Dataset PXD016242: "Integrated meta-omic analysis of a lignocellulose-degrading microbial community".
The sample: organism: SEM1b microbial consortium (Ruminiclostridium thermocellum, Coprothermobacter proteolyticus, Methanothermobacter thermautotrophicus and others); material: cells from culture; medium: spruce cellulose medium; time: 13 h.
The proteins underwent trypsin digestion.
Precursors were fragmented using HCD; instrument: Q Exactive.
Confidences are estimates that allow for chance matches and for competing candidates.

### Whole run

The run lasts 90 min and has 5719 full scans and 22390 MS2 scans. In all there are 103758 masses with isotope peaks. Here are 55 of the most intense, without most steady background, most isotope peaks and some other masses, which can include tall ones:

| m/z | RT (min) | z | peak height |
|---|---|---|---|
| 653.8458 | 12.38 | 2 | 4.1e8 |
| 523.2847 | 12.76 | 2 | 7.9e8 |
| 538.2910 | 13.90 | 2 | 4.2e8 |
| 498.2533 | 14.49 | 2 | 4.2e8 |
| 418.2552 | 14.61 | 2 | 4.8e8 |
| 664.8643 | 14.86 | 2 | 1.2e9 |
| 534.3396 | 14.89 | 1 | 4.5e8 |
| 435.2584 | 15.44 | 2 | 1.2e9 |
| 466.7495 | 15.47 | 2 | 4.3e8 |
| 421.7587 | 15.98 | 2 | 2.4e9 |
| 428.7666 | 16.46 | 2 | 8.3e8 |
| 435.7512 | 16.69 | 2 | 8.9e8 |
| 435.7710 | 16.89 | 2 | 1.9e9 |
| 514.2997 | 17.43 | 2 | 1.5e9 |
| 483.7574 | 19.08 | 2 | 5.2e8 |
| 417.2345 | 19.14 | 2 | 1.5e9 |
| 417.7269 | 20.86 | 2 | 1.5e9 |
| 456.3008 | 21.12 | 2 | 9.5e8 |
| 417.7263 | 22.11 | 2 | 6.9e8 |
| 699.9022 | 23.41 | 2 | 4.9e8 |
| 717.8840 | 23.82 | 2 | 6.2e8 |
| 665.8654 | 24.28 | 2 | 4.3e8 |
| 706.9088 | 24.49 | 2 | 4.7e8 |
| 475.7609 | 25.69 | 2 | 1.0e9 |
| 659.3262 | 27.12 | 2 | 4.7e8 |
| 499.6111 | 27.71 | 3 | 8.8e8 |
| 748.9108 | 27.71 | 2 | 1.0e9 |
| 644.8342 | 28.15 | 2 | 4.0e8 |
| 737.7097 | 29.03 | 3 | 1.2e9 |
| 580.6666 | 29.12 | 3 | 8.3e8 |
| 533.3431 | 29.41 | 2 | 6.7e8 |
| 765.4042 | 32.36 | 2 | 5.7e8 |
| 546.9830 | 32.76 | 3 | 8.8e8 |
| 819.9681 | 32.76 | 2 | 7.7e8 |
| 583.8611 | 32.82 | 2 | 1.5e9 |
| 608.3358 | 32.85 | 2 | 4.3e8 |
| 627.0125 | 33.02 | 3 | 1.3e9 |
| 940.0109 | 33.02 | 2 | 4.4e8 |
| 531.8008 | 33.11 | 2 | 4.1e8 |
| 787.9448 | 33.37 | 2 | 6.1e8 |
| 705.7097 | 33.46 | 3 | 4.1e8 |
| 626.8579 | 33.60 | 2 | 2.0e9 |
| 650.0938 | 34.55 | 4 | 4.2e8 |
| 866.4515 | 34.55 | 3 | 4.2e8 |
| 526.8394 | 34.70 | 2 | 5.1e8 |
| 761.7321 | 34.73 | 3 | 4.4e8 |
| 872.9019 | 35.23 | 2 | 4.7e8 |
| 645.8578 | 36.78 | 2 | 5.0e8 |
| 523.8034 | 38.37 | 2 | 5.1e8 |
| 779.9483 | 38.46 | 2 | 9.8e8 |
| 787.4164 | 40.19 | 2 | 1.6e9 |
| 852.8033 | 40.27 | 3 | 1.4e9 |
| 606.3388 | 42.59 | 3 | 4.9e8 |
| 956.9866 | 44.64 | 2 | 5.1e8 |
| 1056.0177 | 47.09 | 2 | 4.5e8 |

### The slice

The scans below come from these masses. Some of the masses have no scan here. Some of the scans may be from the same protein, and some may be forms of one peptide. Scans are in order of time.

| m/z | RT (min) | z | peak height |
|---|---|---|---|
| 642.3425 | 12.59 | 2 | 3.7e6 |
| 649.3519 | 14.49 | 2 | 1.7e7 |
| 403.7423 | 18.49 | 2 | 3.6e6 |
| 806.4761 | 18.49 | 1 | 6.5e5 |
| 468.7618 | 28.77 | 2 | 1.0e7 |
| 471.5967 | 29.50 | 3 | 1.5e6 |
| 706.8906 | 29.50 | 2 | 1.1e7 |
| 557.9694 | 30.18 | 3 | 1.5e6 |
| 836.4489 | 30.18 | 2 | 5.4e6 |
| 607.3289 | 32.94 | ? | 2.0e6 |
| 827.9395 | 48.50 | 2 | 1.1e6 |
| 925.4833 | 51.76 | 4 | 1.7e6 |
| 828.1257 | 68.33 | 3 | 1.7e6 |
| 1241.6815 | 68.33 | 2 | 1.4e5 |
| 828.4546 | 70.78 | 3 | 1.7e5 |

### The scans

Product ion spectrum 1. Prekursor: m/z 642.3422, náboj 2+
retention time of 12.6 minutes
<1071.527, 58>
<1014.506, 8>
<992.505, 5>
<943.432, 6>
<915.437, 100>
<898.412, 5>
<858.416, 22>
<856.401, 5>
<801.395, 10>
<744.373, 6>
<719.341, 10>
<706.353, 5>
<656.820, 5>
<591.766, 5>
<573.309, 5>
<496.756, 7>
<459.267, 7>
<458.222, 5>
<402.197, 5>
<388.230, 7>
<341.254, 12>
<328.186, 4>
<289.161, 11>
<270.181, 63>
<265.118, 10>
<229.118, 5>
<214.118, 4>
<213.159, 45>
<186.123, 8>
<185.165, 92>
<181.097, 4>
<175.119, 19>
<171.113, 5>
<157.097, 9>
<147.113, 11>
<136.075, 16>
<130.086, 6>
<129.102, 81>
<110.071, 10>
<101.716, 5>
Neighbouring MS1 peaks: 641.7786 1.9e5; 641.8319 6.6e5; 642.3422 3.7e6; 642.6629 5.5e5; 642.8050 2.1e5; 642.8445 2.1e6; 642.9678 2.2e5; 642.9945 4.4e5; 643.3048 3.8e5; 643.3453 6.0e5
Suggested sequence: VIGVGGGGNNAVNR [99%]
Interpreted peaks: 129.102 (int GV-CO), 157.097 (int GV), 171.113 (int IG), 175.119 (y1), 185.165 (a2), 186.123 (int VN-CO), 213.159 (b2), 214.118 (int VN), 270.181 (b3), 289.161 (y2), 388.230 (y3), 458.222 (y10++), 459.267 (y4), 573.309 (y5), 744.373 (y7), 801.395 (y8), 858.416 (y9), 898.412 (y10-NH3), 915.437 (y10), 1014.506 (y11), 1071.527 (y12)
Another precursor seems to contribute: TGKDIVIQQSHGGSGSQAR, 3+, precursor 642.66. Ions: 402.197 (b4), 719.341 (y8), 856.401 (y9), 943.432 (y10)

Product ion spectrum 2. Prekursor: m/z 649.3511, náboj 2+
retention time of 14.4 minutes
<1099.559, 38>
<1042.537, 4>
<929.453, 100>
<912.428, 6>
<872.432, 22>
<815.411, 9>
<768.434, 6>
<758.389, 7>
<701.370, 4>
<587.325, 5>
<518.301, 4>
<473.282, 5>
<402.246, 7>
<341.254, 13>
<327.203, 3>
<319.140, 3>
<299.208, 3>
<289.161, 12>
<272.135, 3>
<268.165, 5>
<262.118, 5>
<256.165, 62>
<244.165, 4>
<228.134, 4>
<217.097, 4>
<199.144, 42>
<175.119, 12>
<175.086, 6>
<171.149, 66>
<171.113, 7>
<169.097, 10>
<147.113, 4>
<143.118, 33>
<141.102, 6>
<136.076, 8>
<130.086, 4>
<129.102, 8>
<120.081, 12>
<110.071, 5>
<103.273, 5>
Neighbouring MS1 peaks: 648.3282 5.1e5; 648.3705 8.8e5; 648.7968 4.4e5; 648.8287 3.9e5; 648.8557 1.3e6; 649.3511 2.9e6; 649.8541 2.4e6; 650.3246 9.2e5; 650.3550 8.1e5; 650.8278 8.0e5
Suggested sequence: none found

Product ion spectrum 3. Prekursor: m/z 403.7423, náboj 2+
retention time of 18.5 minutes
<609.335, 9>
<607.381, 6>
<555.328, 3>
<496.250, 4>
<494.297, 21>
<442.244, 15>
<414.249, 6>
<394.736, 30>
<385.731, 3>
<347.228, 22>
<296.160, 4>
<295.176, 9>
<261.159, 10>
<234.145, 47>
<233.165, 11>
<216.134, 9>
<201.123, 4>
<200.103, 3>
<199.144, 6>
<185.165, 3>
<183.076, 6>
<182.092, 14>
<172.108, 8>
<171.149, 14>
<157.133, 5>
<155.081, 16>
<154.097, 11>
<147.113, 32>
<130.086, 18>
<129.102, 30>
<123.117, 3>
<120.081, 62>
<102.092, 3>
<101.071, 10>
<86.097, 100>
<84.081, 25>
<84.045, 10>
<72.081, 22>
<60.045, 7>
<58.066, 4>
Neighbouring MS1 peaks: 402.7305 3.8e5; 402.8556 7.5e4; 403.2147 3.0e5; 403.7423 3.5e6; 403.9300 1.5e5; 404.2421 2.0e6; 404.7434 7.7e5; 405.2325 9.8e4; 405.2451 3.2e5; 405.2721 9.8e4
Suggested sequence: QALFLSK [99%]
Interpreted peaks: 60.045 (imm(S)), 84.045 (imm(Q-NH3)), 84.081 (imm(K-NH3)), 86.097 (imm(L/I)), 101.071 (a1), 120.081 (imm(F)), 129.102 (y1-H2O), 130.086 (y1-NH3), 147.113 (y1), 172.108 (a2), 182.092 (b2-H2O), 183.076 (b2-NH3), 200.103 (b2), 201.123 (int LS), 216.134 (y2-H2O), 233.165 (int LF-CO), 234.145 (y2), 261.159 (int LF), 295.176 (b3-H2O), 296.160 (b3-NH3), 347.228 (y3), 394.736 (precursor-H2O++), 442.244 (b4-H2O), 494.297 (y4), 555.328 (b5-H2O), 607.381 (y5)

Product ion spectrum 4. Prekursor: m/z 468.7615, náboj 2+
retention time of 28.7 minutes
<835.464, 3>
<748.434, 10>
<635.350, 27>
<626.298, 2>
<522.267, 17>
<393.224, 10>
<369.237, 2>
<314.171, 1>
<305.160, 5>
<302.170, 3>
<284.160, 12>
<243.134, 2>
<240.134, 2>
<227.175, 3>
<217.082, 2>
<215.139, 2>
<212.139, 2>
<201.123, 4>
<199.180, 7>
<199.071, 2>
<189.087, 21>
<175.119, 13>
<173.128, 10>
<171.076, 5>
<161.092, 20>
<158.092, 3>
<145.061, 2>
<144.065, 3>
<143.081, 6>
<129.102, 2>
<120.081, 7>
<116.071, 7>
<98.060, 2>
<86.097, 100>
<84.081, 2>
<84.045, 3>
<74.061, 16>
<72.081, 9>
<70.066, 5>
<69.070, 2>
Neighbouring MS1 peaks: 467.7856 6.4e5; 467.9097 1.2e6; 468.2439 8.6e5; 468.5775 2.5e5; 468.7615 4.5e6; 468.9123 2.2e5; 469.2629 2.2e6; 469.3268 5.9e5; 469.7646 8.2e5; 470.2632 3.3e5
Suggested sequence: TSILEAFR [99%]
Interpreted peaks: 74.061 (a1), 84.045 (imm(E-H2O)), 86.097 (imm(L/I)), 120.081 (imm(F)), 158.092 (y1-NH3), 161.092 (a2), 171.076 (b2-H2O), 173.128 (int SI-CO), 175.119 (y1), 189.087 (b2), 199.180 (int IL-CO), 201.123 (int SI), 215.139 (int LE-CO), 227.175 (int IL), 243.134 (int LE), 284.160 (b3-H2O), 302.170 (b3), 305.160 (y2-NH3), 314.171 (int LEA), 393.224 (y3), 522.267 (y4), 635.350 (y5), 748.434 (y6), 835.464 (y7)

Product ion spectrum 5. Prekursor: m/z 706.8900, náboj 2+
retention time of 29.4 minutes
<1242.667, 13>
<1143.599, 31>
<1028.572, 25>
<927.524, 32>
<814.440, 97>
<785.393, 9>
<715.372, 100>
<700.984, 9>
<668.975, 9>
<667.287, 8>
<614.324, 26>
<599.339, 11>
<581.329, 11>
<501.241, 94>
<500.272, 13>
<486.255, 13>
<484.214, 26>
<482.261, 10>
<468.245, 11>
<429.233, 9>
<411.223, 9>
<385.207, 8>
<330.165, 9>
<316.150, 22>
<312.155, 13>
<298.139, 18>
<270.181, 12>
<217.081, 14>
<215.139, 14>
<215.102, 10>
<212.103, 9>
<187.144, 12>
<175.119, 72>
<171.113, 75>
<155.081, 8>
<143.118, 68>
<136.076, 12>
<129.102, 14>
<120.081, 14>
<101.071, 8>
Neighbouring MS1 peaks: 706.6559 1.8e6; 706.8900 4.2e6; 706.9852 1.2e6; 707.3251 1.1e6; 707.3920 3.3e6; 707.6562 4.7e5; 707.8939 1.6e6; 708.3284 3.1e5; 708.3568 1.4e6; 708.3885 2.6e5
Suggested sequence: AVVDTLVTIPNDR [99%]
Interpreted peaks: 143.118 (a2), 171.113 (b2), 175.119 (y1), 187.144 (int TL-CO), 212.103 (int PN), 215.102 (int VD), 215.139 (int TL), 217.081 (int DT), 270.181 (b3), 298.139 (int VDT-H2O), 312.155 (int DTL-H2O), 316.150 (int VDT), 330.165 (int DTL), 385.207 (b4), 429.233 (int VDTL), 468.245 (b5-H2O), 484.214 (y4-NH3), 486.255 (b5), 501.241 (y4), 581.329 (b6-H2O), 599.339 (b6), 614.324 (y5), 715.372 (y6), 814.440 (y7), 927.524 (y8), 1028.572 (y9), 1143.599 (y10), 1242.667 (y11)

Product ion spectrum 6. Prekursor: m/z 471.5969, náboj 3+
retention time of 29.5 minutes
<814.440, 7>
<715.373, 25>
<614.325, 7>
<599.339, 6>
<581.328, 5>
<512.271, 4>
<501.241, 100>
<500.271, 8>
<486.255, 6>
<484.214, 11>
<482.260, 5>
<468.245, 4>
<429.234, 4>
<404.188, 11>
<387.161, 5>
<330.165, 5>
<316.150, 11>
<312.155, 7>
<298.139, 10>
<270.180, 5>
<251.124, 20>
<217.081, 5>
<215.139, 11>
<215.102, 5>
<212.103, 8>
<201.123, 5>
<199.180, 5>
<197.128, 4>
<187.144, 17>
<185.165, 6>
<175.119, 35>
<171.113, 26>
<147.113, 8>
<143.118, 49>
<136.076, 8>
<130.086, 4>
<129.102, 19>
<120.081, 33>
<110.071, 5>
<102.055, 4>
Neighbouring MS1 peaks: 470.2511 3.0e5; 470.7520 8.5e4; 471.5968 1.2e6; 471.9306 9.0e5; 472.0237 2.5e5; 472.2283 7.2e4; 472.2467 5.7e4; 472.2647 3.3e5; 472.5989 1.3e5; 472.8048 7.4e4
Same neutral mass as scan 5, at another charge and at about the same time. The peaks in common include scan 5's b3, b5, b6, y1, y4, y5, y6 and y7.
Suggested sequence: AVVDTLVTIPNDR [99%]
Interpreted peaks: 143.118 (a2), 171.113 (b2), 175.119 (y1), 187.144 (int TL-CO), 197.128 (int TL-H2O), 201.123 (int VT), 212.103 (int PN), 215.102 (int VD), 215.139 (int TL), 217.081 (int DT), 251.124 (y4++), 270.180 (b3), 298.139 (int VDT-H2O), 312.155 (int DTL-H2O), 316.150 (int VDT), 330.165 (int DTL), 387.161 (y3-NH3), 404.188 (y3), 429.234 (int VDTL), 468.245 (b5-H2O), 484.214 (y4-NH3), 486.255 (b5), 501.241 (y4), 581.328 (b6-H2O), 599.339 (b6), 614.325 (y5), 715.373 (y6), 814.440 (y7)

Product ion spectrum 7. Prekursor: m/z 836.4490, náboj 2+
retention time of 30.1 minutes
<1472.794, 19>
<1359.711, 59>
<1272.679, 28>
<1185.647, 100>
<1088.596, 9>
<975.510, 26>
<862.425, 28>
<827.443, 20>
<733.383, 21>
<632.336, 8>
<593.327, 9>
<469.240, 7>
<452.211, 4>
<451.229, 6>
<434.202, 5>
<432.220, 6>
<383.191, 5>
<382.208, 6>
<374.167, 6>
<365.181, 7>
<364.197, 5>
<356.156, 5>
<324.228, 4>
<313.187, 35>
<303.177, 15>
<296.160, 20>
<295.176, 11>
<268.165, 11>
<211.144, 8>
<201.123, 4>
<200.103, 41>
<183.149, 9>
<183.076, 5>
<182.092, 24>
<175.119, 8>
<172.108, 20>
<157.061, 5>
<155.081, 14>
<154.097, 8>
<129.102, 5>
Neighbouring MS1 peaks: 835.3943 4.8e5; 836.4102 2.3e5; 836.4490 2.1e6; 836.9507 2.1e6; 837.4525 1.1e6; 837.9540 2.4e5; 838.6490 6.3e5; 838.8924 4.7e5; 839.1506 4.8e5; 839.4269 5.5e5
Suggested sequence: QAISSPLLETSIEGAR [99%]
Interpreted peaks: 172.108 (a2), 175.119 (y1), 182.092 (b2-H2O), 183.076 (b2-NH3), 183.149 (int PL-CO), 200.103 (b2), 201.123 (int IS), 211.144 (int PL), 295.176 (b3-H2O), 296.160 (b3-NH3), 303.177 (y3), 313.187 (b3), 324.228 (int PLL), 382.208 (b4-H2O), 383.191 (b4-NH3), 432.220 (y4), 469.240 (b5-H2O), 593.327 (y11++), 632.336 (y6), 733.383 (y7), 827.443 (precursor-H2O++), 862.425 (y8), 975.510 (y9), 1088.596 (y10), 1185.647 (y11), 1272.679 (y12), 1359.711 (y13), 1472.794 (y14)

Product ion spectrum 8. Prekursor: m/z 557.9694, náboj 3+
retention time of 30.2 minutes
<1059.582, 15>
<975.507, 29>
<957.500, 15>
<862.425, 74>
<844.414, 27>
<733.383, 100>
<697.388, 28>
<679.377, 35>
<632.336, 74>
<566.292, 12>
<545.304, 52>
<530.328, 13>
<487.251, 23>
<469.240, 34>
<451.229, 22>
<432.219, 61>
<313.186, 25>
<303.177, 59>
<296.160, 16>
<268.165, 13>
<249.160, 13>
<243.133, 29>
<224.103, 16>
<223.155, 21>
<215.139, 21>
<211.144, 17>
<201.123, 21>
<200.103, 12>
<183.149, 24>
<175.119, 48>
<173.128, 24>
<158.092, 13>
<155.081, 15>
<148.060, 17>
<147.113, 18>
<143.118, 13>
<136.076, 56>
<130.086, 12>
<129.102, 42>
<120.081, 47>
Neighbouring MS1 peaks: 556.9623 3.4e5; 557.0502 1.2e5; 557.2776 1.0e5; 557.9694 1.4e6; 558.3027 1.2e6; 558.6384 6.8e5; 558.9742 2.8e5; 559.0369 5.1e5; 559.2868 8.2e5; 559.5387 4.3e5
The same neutral mass as scan 7, in a different charge state and at about the same time. Recurring here: that scan's b3, y1, y3, y4, y6, y7, y8 and y9.
Suggested sequence: QAISSPLLETSIEGAR [99%]
Interpreted peaks: 158.092 (y1-NH3), 173.128 (int IS-CO), 175.119 (y1), 183.149 (int PL-CO), 200.103 (b2), 201.123 (int IS), 211.144 (int PL), 215.139 (int LE-CO), 243.133 (int LE), 296.160 (b3-NH3), 303.177 (y3), 313.186 (b3), 432.219 (y4), 469.240 (b5-H2O), 487.251 (b5), 545.304 (y5), 566.292 (b6-H2O), 632.336 (y6), 679.377 (b7-H2O), 697.388 (b7), 733.383 (y7), 844.414 (y8-H2O), 862.425 (y8), 957.500 (y9-H2O), 975.507 (y9)

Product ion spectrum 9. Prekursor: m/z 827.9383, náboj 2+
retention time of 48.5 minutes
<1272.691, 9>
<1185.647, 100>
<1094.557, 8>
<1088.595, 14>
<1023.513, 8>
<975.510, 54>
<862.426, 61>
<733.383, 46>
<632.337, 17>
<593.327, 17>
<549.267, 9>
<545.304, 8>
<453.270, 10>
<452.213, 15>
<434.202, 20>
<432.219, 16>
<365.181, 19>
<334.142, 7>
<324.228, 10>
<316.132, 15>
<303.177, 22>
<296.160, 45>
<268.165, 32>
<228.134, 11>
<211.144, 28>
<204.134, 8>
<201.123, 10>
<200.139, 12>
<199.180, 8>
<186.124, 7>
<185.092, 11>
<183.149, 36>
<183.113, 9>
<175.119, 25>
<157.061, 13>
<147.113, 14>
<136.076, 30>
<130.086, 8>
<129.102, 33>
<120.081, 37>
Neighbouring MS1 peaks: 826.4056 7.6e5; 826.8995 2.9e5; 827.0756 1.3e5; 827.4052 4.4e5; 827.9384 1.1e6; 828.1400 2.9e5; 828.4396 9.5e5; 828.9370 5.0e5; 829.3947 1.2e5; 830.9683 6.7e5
Compared with scan 7, this peptide measures about 17.02 Da lighter. Shared peaks include scan 7's y4, y6, y7, y8, y9, y10, y11 and y11++. Moved by the same mass: that scan's b3 to 296.160.
Suggested sequence: [Gln->pyro-Glu]-QAISSPLLETSIEGAR [99%]
Interpreted peaks: 175.119 (y1), 183.113 (int IS-H2O), 183.149 (int PL-CO), 185.092 (int SP), 201.123 (int IS), 211.144 (int PL), 268.165 (a3), 296.160 (b3), 303.177 (y3), 324.228 (int PLL), 365.181 (b4-H2O), 432.219 (y4), 452.213 (b5-H2O), 453.270 (int PLLE), 545.304 (y5), 549.267 (b6-H2O), 593.327 (y11++), 632.337 (y6), 733.383 (y7), 862.426 (y8), 975.510 (y9), 1088.595 (y10), 1185.647 (y11)

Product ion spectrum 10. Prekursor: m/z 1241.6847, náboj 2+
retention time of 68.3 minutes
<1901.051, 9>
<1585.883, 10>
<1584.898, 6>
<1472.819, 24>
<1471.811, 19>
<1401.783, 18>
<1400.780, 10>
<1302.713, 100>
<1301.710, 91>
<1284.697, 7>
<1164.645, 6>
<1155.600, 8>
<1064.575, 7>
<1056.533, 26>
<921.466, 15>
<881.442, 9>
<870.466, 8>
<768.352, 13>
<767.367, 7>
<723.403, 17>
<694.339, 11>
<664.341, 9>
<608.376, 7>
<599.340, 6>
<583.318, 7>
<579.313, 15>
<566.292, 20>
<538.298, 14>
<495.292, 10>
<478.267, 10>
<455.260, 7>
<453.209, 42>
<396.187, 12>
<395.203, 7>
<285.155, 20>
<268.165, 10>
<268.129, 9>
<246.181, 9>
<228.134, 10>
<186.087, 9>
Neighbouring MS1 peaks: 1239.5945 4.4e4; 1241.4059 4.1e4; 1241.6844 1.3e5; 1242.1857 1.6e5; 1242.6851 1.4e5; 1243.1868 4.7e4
Suggested sequence: QGVQGISDLIAVPGLINLDFADVK [90%]
Interpreted peaks: 186.087 (b2), 228.134 (int VQ), 246.181 (y2), 268.129 (b3-NH3), 268.165 (int AVP), 285.155 (b3), 395.203 (b4-H2O), 396.187 (b4-NH3), 453.209 (b5-NH3), 495.292 (int PGLIN), 566.292 (b6-NH3), 579.313 (y5), 583.318 (b6), 608.376 (int PGLINL), 694.339 (y6), 767.367 (b8-H2O), 768.352 (b8-NH3), 881.442 (b9-NH3), 921.466 (y8), 1064.575 (b11-H2O), 1301.710 (y12), 1302.713 (y12 isotope), 1400.780 (y13), 1471.811 (y14), 1472.819 (y14 isotope), 1584.898 (y15)

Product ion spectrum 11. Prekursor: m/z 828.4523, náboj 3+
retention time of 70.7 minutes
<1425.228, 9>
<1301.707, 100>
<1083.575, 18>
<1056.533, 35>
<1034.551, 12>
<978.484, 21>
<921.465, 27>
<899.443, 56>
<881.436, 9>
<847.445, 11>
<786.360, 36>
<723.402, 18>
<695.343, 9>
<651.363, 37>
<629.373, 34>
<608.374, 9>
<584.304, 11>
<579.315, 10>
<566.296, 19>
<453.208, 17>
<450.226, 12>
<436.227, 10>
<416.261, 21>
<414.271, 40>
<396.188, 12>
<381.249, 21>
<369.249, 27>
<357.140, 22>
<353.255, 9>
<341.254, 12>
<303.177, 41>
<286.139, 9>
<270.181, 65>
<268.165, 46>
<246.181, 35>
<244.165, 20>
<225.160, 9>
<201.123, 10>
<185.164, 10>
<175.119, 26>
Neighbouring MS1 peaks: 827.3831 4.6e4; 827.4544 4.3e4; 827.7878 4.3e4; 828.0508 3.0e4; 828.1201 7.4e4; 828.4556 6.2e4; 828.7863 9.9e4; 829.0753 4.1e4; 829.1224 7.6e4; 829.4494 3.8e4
Relative to scan 10, the neutral mass is about 0.98 Da heavier. Recurring here: scan 10's y2, y5, y8 and y12. Shifted by that mass: scan 10's b3 to 286.139, b6 to 584.304.
Suggested sequence: Q[Deamidated]GVQGISDLIAVPGLINLDFADVK [75%]; or QGVQ[Deamidated]GISDLIAVPGLINLDFADVK [10%]
Interpreted peaks, taking the likeliest candidate: 201.123 (int IS), 246.181 (y2), 268.165 (int AVP), 286.139 (b3), 381.249 (int IAVP), 396.188 (b4-H2O), 453.208 (b5-H2O), 566.296 (b6-H2O), 579.315 (y5), 584.304 (b6), 608.374 (int PGLINL), 651.363 (y12++), 786.360 (b8), 881.436 (b9-H2O), 899.443 (b9), 921.465 (y8), 1034.551 (y9), 1083.575 (b11), 1301.707 (y12)

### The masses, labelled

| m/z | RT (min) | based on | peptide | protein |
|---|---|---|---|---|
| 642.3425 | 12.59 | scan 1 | VIGVGGGGNNAVNR | ftsZ |
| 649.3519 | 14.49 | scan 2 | unlabelled | - |
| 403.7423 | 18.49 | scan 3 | QALFLSK | ftsZ |
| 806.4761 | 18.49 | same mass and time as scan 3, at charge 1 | QALFLSK | ftsZ |
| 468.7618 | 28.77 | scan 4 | TSILEAFR | ftsZ |
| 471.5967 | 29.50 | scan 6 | AVVDTLVTIPNDR | ftsZ |
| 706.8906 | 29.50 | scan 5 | AVVDTLVTIPNDR | ftsZ |
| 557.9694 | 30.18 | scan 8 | QAISSPLLETSIEGAR | ftsZ |
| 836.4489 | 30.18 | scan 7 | QAISSPLLETSIEGAR | ftsZ |
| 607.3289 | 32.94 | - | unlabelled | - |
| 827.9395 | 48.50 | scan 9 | [Gln->pyro-Glu]-QAISSPLLETSIEGAR | ftsZ |
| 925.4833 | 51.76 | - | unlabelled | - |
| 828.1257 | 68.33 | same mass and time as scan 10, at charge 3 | QGVQGISDLIAVPGLINLDFADVK | ftsZ |
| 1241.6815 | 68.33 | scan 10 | QGVQGISDLIAVPGLINLDFADVK | ftsZ |
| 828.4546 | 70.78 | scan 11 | Q[Deamidated]GVQGISDLIAVPGLINLDFADVK (site uncertain) | ftsZ |

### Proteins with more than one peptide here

- Scans 1, 3, 4, 5, 6, 7, 8, 9, 10 and 11: 6 peptides of Cell division protein FtsZ (ftsZ, L7VUA2, Thermoclostridium stercorarium). These scans cover residues 16-29, 48-54, 156-168, 177-184, 192-215 and 243-258 of its 365 residues.